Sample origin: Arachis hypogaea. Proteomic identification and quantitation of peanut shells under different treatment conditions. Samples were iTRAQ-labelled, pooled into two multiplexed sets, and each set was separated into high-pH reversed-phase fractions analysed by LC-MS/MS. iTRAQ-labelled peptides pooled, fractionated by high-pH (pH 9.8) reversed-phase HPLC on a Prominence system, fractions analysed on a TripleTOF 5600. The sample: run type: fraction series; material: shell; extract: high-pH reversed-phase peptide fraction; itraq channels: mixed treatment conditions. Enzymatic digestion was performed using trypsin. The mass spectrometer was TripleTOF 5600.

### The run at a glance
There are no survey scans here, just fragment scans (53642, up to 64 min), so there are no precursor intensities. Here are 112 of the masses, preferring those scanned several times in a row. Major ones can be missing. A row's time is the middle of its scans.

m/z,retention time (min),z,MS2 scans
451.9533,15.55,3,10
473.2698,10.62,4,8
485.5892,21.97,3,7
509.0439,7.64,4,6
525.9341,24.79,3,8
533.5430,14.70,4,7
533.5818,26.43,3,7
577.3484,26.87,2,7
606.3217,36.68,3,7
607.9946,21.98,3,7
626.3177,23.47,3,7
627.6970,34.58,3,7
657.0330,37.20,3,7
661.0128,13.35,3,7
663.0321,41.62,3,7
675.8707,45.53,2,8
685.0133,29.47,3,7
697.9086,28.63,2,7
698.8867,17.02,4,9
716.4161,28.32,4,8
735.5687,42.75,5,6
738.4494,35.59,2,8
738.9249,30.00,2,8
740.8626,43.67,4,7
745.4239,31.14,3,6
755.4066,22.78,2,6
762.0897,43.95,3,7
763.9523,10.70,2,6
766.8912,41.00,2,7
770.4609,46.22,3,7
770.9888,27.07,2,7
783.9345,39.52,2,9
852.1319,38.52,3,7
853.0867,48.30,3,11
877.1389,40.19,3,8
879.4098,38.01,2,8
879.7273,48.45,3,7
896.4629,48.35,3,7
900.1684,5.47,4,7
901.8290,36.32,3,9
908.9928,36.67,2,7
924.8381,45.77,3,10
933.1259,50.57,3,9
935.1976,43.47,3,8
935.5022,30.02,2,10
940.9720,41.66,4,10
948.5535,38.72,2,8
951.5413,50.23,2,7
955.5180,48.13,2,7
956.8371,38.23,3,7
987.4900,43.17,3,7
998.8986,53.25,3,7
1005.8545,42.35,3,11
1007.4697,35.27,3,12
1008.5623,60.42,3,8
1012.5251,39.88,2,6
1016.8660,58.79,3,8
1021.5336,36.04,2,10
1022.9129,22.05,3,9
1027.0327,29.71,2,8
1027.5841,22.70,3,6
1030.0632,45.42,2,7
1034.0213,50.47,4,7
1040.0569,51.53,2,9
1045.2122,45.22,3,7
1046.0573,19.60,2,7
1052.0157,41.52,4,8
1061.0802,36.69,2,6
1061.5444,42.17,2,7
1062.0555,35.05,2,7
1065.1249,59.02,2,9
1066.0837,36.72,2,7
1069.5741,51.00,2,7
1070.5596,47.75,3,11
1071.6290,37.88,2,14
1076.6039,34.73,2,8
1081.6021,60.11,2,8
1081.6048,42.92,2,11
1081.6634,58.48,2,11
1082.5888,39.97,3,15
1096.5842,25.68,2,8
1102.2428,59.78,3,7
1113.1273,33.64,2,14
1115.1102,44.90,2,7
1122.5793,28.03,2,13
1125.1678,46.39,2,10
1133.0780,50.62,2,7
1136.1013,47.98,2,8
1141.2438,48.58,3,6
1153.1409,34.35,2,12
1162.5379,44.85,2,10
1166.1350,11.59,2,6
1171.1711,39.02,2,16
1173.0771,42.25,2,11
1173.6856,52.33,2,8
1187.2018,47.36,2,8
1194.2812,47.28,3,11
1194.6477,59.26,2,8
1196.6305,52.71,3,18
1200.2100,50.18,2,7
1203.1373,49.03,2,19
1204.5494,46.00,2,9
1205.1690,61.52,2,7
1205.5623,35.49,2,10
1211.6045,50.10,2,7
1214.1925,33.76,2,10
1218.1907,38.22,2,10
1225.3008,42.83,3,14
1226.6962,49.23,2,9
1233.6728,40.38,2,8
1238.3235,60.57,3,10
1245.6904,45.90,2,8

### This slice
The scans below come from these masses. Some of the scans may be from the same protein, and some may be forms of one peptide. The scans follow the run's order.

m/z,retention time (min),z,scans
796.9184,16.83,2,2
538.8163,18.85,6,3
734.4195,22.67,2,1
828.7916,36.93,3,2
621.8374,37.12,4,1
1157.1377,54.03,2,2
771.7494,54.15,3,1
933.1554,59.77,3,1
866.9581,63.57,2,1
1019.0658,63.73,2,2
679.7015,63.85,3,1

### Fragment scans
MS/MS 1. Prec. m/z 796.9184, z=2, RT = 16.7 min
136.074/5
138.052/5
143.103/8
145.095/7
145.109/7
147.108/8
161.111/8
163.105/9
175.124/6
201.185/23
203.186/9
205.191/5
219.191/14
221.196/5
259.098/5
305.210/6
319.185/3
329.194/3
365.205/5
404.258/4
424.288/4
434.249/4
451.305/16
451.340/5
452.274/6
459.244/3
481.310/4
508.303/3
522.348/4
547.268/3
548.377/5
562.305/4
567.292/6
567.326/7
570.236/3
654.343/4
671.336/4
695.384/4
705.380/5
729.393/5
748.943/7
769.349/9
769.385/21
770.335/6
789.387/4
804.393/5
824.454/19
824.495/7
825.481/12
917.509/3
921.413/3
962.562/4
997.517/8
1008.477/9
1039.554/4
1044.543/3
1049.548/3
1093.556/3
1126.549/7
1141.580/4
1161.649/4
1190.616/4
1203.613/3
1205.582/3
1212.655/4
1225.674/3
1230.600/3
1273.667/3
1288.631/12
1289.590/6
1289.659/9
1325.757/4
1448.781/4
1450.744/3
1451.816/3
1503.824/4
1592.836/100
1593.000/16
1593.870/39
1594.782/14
Peak labels: none
Top hit: no peptide assigned

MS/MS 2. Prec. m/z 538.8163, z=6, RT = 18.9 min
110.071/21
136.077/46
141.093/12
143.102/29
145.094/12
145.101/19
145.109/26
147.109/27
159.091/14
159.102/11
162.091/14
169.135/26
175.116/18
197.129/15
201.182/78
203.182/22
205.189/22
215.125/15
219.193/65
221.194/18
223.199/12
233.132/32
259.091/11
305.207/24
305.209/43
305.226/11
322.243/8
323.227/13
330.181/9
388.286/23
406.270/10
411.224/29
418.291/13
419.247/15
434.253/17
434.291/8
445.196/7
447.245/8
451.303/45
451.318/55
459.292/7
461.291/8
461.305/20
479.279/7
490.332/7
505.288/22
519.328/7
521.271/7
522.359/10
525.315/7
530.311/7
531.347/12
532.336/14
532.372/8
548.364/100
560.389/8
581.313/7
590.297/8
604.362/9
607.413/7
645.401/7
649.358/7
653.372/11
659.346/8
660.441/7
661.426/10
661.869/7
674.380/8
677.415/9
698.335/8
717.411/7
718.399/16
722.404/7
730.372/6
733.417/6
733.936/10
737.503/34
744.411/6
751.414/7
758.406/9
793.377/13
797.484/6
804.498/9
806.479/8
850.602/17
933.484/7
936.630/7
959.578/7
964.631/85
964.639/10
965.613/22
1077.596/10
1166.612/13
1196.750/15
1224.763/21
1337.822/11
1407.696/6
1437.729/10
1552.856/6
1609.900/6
Peak labels: 451.318 y1; 548.364 y2; 737.503 b1; 850.602 b2; 964.639 b3; 531.347 b4²⁺; 1224.763 b5; 1337.822 b6; 733.936 b7²⁺; 434.291 y1-NH3; 604.362 b5-NH3²⁺; 936.630 a3; 1196.750 a5; 411.224 internal PVVD; 136.077 imm Y; 305.209 intact tag
Top hit: [+304.2054]-K[+304.2054]LNPYLESGQVK[+304.2054]PVVDPK[+304.2054], 0.99
Protein: Enoyl reductase (ER) domain-containing protein (Ahy_A03g011091, A0A445DPJ0)

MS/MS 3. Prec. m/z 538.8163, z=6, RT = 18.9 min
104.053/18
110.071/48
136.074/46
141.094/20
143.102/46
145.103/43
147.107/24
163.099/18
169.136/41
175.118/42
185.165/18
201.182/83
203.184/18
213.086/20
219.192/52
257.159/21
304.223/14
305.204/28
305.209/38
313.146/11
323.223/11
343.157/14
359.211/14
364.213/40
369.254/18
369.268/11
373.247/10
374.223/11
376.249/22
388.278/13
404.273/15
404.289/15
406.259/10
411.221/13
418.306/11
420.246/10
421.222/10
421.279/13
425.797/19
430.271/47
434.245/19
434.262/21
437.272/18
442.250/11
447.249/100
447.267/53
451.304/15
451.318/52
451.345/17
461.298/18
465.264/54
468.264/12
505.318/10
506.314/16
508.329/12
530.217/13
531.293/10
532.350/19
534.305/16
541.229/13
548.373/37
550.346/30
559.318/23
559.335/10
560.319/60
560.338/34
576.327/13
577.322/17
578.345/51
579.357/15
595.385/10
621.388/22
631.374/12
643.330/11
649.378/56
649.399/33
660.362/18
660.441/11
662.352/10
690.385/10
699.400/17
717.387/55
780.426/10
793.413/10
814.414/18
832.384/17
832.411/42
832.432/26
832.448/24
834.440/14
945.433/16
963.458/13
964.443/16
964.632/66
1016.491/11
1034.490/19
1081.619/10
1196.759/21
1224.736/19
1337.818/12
Same precursor as scan 2 and at about the same time. Shared peaks include scan 2's b3, b5, b6, y1 and y2.
Peak labels: 451.318 y1; 548.373 y2; 369.254 b1²⁺; 425.797 b2²⁺; 964.632 b3; 1224.736 b5; 1337.818 b6; 136.074 imm Y; 305.209 intact tag
Top hit: [+304.2054]-K[+304.2054]LNPYLESGQVK[+304.2054]PVVDPK[+304.2054], 0.90
Protein: Enoyl reductase (ER) domain-containing protein (Ahy_A03g011091, A0A445DPJ0)

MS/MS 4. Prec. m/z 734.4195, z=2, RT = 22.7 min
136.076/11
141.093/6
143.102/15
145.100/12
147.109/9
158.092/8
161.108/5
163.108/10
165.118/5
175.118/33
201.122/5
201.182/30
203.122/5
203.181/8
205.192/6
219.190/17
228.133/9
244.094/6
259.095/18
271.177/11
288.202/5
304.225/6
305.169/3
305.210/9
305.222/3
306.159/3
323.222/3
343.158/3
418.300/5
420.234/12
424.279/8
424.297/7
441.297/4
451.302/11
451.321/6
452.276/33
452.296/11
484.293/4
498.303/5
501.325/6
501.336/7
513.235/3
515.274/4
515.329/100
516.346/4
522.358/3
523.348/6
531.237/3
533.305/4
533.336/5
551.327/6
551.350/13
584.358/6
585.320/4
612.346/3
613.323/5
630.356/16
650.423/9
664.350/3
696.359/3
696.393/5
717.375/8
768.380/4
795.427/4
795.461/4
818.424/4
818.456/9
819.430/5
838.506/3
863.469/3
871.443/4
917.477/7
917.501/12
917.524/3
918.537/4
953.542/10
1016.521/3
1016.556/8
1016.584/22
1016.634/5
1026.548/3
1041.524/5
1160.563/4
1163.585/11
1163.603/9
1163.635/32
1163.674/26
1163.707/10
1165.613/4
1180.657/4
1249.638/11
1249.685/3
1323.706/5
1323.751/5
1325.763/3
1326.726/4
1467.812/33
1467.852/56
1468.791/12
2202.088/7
Peak labels: 175.118 y1; 288.202 y2; 515.329 y5; 630.356 y6; 717.375 y7; 818.424 y8; 917.501 y9; 1016.584 y10; 452.276 b1; 551.350 b2; 650.423 b3; 838.506 b5; 953.542 b6; 1180.657 b9; 158.092 y1-NH3; 271.177 y2-NH3; 498.303 y5-NH3; 613.323 y6-NH3; 533.336 b2-H2O; 1163.635 b9-NH3; 424.279 a1; 523.348 a2; 1467.852 p; 228.133 internal GAV; 244.094 internal N[+0.9840]GA; 343.158 internal N[+0.9840]GAV; 305.210 intact tag
Top hit: [+304.2054]-FVVTSN[+0.9840]GAVLR, 0.99
Protein: Enoyl reductase (ER) domain-containing protein (Ahy_A03g011091, A0A445DPJ0)

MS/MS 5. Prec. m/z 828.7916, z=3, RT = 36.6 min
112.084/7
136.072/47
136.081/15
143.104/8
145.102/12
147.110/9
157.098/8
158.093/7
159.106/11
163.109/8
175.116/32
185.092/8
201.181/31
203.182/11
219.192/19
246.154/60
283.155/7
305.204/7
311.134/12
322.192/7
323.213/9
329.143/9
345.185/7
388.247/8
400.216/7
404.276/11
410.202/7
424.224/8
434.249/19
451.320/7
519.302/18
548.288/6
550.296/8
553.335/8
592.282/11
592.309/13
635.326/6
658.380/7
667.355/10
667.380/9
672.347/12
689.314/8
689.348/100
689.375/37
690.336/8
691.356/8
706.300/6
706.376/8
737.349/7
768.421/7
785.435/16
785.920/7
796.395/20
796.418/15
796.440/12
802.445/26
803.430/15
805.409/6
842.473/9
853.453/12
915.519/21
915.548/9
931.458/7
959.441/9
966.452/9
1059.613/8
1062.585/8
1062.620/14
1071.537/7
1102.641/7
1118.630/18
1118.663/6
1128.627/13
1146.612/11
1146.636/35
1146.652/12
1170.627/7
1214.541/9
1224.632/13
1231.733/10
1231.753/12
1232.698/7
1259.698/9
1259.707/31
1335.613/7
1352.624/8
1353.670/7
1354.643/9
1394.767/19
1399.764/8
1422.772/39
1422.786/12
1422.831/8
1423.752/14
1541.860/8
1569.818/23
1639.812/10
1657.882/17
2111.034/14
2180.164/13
Peak labels: 175.116 y1; 592.309 y6; 689.348 y7; 345.185 y7²⁺; 802.445 y8; 915.519 y9; 1062.585 y10; 404.276 b1; 519.302 b2; 1059.613 b7; 1146.636 b8; 1259.707 b9; 1422.786 b10; 1569.818 b11; 785.435 b11²⁺; 158.093 y1-NH3; 658.380 b3-NH3; 1128.627 b8-H2O; 1146.612 b19-H2O²⁺; 1541.860 a11; 329.143 internal PSGS; 136.072 imm Y
Top hit: [+304.2054]-VDRPVSTSIYFLLPSGSVSR, 0.99
Protein: DUF985 domain-containing protein (Ahy_B04g068900, A0A444ZB05)

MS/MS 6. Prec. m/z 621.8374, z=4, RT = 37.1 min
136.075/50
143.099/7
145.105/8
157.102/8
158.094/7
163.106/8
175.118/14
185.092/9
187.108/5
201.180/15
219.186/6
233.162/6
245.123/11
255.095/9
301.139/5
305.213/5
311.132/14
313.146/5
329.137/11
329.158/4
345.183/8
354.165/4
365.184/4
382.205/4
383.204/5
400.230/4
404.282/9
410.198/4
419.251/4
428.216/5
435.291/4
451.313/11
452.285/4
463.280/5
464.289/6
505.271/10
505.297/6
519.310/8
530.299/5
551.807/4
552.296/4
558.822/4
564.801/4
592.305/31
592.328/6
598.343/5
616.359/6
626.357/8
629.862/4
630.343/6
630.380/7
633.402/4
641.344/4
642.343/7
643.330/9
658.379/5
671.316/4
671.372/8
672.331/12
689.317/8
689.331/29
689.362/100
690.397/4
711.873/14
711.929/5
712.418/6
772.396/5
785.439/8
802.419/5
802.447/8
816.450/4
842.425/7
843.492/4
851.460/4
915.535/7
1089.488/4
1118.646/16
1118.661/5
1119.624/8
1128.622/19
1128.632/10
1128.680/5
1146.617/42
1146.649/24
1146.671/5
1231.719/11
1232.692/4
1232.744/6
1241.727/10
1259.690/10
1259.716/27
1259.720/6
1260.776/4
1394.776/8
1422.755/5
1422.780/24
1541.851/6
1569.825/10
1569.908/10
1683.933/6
The same neutral mass as scan 5, at another charge and at about the same time. Shared peaks include that scan's b10, b11²⁺, y1, y6, y7, y7²⁺, y8 and y9.
Peak labels: 175.118 y1; 505.271 y5; 592.305 y6; 689.362 y7; 345.183 y7²⁺; 802.447 y8; 915.535 y9; 404.282 b1; 519.310 b2; 530.299 b7²⁺; 1146.649 b8; 1259.720 b9; 1422.780 b10; 785.439 b11²⁺; 158.094 y1-NH3; 245.123 y2-NH3; 672.331 y7-NH3; 658.379 b3-NH3; 1128.632 b8-H2O; 1241.727 b9-H2O; 1146.617 b19-H2O²⁺; 1118.646 a8; 185.092 internal PS; 187.108 internal VS; 428.216 internal PSGSV; 136.075 imm Y; 305.213 intact tag
Top hit: [+304.2054]-VDRPVSTSIYFLLPSGSVSR, 0.99
Protein: DUF985 domain-containing protein (Ahy_B04g068900, A0A444ZB05)

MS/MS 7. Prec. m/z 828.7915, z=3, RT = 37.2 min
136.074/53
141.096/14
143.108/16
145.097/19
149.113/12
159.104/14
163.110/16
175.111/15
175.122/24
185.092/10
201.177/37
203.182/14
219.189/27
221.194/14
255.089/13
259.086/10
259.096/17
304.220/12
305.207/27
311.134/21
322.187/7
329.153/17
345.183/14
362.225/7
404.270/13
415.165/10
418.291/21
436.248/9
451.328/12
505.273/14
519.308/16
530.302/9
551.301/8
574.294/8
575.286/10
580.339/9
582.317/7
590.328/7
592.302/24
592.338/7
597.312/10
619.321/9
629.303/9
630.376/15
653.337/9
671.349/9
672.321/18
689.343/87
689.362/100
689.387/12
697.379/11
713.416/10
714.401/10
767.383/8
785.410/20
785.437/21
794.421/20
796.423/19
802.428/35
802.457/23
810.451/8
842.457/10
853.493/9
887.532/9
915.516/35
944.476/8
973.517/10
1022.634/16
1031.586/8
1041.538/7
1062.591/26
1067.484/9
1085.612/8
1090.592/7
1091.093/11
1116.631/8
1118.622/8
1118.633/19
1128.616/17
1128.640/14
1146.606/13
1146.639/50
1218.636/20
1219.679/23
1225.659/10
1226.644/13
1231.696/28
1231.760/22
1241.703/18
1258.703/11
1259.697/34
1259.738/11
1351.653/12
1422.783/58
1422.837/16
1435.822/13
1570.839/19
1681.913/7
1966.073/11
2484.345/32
The same precursor as scan 5. Recurring here: that scan's b11²⁺, y1, y6, y7, y7²⁺, y8, y9 and y10.
Peak labels: 175.122 y1; 505.273 y5; 592.302 y6; 689.362 y7; 345.183 y7²⁺; 802.428 y8; 915.516 y9; 1062.591 y10; 1225.659 y11; 1966.073 y18; 519.308 b2; 530.302 b7²⁺; 1146.639 b8; 1259.738 b9; 630.376 b9²⁺; 1422.783 b10; 785.437 b11²⁺; 574.294 y6-H2O; 575.286 y6-NH3; 671.349 y7-H2O; 672.321 y7-NH3; 785.410 y8-NH3; 1128.640 b8-H2O; 1241.703 b9-H2O; 136.074 imm Y
Top hit: [+304.2054]-VDRPVSTSIYFLLPSGSVSR, 0.99
Protein: DUF985 domain-containing protein (Ahy_B04g068900, A0A444ZB05)

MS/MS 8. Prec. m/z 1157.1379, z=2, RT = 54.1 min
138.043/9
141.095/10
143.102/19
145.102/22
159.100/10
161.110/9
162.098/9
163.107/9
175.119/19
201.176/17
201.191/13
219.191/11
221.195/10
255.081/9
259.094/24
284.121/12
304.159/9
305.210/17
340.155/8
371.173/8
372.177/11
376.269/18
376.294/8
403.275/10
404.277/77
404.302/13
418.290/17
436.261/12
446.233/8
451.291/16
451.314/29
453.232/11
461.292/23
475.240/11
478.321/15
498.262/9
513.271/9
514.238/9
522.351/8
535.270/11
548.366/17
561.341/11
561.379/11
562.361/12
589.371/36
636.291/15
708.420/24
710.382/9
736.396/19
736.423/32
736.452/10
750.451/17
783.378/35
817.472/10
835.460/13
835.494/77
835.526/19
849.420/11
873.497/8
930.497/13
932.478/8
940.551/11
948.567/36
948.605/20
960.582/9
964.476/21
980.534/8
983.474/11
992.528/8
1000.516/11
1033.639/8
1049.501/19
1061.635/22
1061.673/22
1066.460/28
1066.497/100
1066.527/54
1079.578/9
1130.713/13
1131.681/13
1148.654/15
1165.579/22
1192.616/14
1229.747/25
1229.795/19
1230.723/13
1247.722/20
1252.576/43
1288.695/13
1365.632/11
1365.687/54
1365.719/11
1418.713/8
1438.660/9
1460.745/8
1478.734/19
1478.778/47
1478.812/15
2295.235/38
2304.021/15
Peak labels: 175.119 y1; 535.270 y5; 783.378 y7; 1066.497 y10; 1165.579 y11; 1252.576 y12; 1365.687 y13; 1478.778 y14; 404.277 b1; 589.371 b3; 736.423 b4; 835.494 b5; 948.567 b6; 1061.673 b7; 1460.745 y14-H2O; 817.472 b5-H2O; 1131.681 b8-NH3; 1229.747 b9-H2O; 1230.723 b9-NH3; 284.121 internal PGE; 305.210 intact tag
Top hit: [+304.2054]-VGQFVILSVPGEFTTMAGR, 0.99
Protein: Neutral ceramidase (Ahy_A07g031091, A0A445C2T4)

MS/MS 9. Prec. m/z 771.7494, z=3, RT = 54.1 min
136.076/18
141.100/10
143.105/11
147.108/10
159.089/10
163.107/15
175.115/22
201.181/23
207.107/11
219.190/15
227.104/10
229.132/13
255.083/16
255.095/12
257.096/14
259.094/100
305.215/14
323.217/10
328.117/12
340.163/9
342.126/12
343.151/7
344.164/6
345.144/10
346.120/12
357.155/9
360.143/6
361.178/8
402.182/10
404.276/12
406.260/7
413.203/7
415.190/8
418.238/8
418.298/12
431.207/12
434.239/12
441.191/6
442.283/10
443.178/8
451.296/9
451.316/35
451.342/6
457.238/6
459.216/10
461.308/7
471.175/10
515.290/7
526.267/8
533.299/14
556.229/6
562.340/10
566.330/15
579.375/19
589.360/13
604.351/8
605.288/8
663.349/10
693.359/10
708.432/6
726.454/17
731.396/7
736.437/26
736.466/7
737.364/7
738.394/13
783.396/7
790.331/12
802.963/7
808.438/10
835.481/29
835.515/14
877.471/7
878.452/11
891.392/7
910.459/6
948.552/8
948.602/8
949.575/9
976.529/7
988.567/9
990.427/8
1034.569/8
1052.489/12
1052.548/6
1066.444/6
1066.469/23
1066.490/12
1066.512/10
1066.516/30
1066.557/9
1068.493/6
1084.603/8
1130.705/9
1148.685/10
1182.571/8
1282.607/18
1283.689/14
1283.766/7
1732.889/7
Same neutral mass as scan 8, at another charge and at about the same time. Recurring here: that scan's b1, b3, b4, b5, y1, y7 and y10.
Peak labels: 175.115 y1; 783.396 y7; 1066.490 y10; 404.276 b1; 461.308 b2; 589.360 b3; 736.437 b4; 835.481 b5; 1148.685 b8; 1130.705 b8-H2O; 708.432 a4
Top hit: [+304.2054]-VGQFVILSVPGEFTTMAGR, 0.90
Protein: Neutral ceramidase (Ahy_A07g031091, A0A445C2T4)

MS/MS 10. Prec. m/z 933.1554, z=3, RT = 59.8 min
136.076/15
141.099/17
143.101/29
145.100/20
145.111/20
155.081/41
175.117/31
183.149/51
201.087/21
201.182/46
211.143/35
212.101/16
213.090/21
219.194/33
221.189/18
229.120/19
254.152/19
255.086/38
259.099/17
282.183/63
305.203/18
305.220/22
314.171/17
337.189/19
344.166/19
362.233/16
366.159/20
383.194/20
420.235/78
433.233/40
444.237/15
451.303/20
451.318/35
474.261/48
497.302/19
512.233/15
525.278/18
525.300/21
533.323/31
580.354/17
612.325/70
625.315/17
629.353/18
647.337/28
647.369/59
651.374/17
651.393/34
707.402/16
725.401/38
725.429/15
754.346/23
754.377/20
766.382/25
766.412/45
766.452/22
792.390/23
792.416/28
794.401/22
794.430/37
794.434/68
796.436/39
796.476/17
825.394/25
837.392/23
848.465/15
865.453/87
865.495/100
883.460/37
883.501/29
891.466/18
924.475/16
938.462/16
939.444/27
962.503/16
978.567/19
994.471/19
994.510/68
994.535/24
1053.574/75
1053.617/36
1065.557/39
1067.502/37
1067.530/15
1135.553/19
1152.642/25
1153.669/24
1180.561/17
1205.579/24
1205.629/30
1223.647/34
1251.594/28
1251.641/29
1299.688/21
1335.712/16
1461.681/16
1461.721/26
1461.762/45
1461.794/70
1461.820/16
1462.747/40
Peak labels: 175.117 y1; 474.261 y4; 766.382 y6; 938.462 y8; 1067.502 y9; 1180.561 y10; 1251.641 y11; 1461.762 y13; 420.235 b1; 533.323 b2; 647.369 b3; 794.434 b4; 994.510 b6; 1065.557 b7; 229.120 y4-NH3²⁺; 1067.530 y20-NH3²⁺; 629.353 b3-H2O; 1205.629 b9-H2O; 282.183 internal PLA; 314.171 internal AIE; 136.076 imm Y
Top hit: [+304.2054]-N[+0.9840]LNFAEAASLPLAIETAYEGLER, 0.99
Protein: Enoyl reductase (ER) domain-containing protein (Ahy_A03g011091, A0A445DPJ0)

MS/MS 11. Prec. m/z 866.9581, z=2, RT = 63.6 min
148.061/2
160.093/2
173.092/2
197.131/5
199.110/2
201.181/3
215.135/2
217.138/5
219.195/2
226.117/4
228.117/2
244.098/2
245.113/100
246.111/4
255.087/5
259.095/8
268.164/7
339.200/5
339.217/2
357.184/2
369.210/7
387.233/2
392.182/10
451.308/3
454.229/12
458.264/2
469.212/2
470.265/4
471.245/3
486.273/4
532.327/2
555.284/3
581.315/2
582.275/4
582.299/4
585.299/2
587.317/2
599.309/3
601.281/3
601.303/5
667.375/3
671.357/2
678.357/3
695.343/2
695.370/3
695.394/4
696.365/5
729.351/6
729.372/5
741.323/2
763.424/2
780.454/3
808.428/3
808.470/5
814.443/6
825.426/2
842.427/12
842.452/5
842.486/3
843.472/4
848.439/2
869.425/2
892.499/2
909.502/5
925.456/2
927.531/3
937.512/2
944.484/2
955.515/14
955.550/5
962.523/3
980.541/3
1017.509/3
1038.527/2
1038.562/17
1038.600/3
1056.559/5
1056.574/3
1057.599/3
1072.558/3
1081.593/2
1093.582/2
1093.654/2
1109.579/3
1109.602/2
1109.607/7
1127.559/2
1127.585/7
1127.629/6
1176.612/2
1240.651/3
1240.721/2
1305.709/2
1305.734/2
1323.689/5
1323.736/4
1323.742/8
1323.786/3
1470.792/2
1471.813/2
Peak labels: 148.061 y1; 245.113 y2; 392.182 y3; 486.273 b4; 601.303 b5; 729.351 b6; 842.452 b7; 955.515 b8; 1056.574 b9; 1127.629 b10; 825.426 b7-NH3; 937.512 b8-H2O; 1038.562 b9-H2O; 1109.602 b10-H2O; 1323.736 b12-H2O; 1470.792 b13-H2O; 814.443 a7; 927.531 a8; 454.229 internal PQLD; 470.265 internal LDQL; 695.370 internal PQLDQL
Top hit: FPQLDQLITALTFPE, 0.99
Protein: DUF985 domain-containing protein (Ahy_B04g068900, A0A444ZB05)

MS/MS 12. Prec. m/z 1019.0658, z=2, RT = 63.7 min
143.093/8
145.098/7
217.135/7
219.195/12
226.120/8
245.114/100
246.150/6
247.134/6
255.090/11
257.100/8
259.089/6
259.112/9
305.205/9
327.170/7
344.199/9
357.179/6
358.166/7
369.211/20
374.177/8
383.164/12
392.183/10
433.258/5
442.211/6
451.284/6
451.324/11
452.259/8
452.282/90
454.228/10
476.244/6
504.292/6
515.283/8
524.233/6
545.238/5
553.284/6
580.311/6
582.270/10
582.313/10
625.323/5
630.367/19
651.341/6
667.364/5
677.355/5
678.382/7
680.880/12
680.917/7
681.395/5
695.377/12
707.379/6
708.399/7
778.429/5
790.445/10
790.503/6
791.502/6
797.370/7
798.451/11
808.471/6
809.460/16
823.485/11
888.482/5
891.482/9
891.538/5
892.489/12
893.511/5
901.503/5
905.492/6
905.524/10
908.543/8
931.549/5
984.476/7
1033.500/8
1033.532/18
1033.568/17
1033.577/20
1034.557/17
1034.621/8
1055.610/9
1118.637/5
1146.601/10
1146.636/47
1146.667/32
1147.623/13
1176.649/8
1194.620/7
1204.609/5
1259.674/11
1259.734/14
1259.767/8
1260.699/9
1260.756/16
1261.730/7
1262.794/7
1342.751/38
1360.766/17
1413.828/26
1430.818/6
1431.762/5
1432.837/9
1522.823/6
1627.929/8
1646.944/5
Relative to scan 11, this peptide measures about 304.22 Da heavier. The peaks in common include scan 11's y2 and y3. Shifted by that mass: scan 11's b6 to 1033.568, b8 to 1259.734, b9 to 1360.766.
Peak labels: 245.114 y2; 392.183 y3; 677.355 y6; 891.482 y8; 452.282 b1; 905.492 b5; 1033.568 b6; 1146.636 b7; 1259.734 b8; 1360.766 b9; 374.177 y3-H2O; 888.482 b5-NH3; 1342.751 b9-H2O; 1413.828 b10-H2O; 1627.929 b12-H2O; 357.179 internal QLD; 454.228 internal PQLD; 695.377 internal PQLDQL
Top hit: [+304.2054]-FPQLDQLITALTFPE, 0.99
Protein: DUF985 domain-containing protein (Ahy_B04g068900, A0A444ZB05)

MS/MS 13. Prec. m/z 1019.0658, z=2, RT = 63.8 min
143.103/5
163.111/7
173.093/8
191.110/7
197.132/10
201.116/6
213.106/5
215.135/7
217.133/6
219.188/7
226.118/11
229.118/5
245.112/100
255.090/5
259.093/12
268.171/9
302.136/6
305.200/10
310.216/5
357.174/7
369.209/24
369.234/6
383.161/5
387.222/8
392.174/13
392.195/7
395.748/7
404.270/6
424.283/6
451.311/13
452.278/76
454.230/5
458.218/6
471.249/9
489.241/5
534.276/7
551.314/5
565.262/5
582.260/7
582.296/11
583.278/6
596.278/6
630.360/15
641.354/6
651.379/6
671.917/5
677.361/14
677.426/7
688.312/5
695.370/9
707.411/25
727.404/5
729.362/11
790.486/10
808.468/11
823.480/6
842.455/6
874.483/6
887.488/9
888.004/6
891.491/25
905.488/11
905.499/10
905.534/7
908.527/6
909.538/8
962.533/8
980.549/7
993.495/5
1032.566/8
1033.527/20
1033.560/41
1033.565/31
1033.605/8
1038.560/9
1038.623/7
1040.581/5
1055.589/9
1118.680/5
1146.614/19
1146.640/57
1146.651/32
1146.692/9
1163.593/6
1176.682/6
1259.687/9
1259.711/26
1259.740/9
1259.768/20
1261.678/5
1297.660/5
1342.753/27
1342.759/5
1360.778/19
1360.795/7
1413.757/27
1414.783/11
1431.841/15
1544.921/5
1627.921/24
Same precursor as scan 12 and at about the same time. Shared peaks include scan 12's b6, b7, b8, b9, y2, y3, y6 and y8.
Peak labels: 245.112 y2; 392.174 y3; 677.361 y6; 891.491 y8; 452.278 b1; 790.486 b4; 905.499 b5; 1033.560 b6; 1146.651 b7; 1259.740 b8; 1360.778 b9; 1431.841 b10; 1544.921 b11; 887.488 b5-H2O; 1342.759 b9-H2O; 1414.783 b10-NH3; 1627.921 b12-H2O; 424.283 a1; 454.230 internal PQLD
Top hit: [+304.2054]-FPQLDQLITALTFPE, 0.99
Protein: DUF985 domain-containing protein (Ahy_B04g068900, A0A444ZB05)

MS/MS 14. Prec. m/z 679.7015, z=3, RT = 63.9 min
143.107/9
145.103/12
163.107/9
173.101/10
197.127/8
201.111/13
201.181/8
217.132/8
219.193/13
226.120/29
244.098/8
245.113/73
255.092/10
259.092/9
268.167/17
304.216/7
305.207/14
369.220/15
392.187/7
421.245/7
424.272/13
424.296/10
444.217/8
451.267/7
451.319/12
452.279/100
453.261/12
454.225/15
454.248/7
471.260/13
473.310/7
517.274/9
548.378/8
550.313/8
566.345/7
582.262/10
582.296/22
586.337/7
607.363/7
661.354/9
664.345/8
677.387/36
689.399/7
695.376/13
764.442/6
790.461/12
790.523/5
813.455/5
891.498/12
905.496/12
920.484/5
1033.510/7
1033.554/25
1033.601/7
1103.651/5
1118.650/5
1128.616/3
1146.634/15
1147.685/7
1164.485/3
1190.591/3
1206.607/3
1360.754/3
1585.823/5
Same neutral mass as scan 12, at another charge and at about the same time. Recurring here: scan 12's b1, b5, b6, b7, b9, y2, y3 and y8.
Peak labels: 245.113 y2; 392.187 y3; 891.498 y8; 454.248 y12³⁺; 1585.823 y14; 452.279 b1; 677.387 b3; 790.461 b4; 905.496 b5; 1033.554 b6; 1146.634 b7; 1360.754 b9; 1128.616 b7-H2O; 1118.650 a7; 454.225 internal PQLD
Top hit: [+304.2054]-FPQLDQLITALTFPE, 0.99
Protein: DUF985 domain-containing protein (Ahy_B04g068900, A0A444ZB05)

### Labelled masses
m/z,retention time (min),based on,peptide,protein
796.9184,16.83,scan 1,unassigned,-
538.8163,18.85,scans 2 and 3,[+304.2054]-K[+304.2054]LNPYLESGQVK[+304.2054]PVVDPK[+304.2054],Enoyl reductase (ER) domain-containing protein (A0A445DPJ0)
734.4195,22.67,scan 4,[+304.2054]-FVVTSN[+0.9840]GAVLR,Enoyl reductase (ER) domain-containing protein (A0A445DPJ0)
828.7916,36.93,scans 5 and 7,[+304.2054]-VDRPVSTSIYFLLPSGSVSR,DUF985 domain-containing protein (A0A444ZB05)
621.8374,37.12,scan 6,[+304.2054]-VDRPVSTSIYFLLPSGSVSR,DUF985 domain-containing protein (A0A444ZB05)
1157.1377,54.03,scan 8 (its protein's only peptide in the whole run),[+304.2054]-VGQFVILSVPGEFTTMAGR,Neutral ceramidase (A0A445C2T4) (rests on one peptide)
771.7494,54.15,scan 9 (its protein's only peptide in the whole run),[+304.2054]-VGQFVILSVPGEFTTMAGR,Neutral ceramidase (A0A445C2T4) (rests on one peptide)
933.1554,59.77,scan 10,[+304.2054]-N[+0.9840]LNFAEAASLPLAIETAYEGLER,Enoyl reductase (ER) domain-containing protein (A0A445DPJ0)
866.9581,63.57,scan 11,FPQLDQLITALTFPE,DUF985 domain-containing protein (A0A444ZB05)
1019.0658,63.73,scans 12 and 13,[+304.2054]-FPQLDQLITALTFPE,DUF985 domain-containing protein (A0A444ZB05)
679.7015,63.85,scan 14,[+304.2054]-FPQLDQLITALTFPE,DUF985 domain-containing protein (A0A444ZB05)

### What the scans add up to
- Scans 2, 3, 4 and 10: 3 peptides of Enoyl reductase (ER) domain-containing protein (Ahy_A03g011091, A0A445DPJ0). These scans cover residues 198-220 and 327-355 of its 385 residues.
- Scans 5, 6, 7, 11, 12, 13 and 14: 2 peptides of DUF985 domain-containing protein (Ahy_B04g068900, A0A444ZB05). These scans cover residues 45-64 and 176-190 of its 190 residues.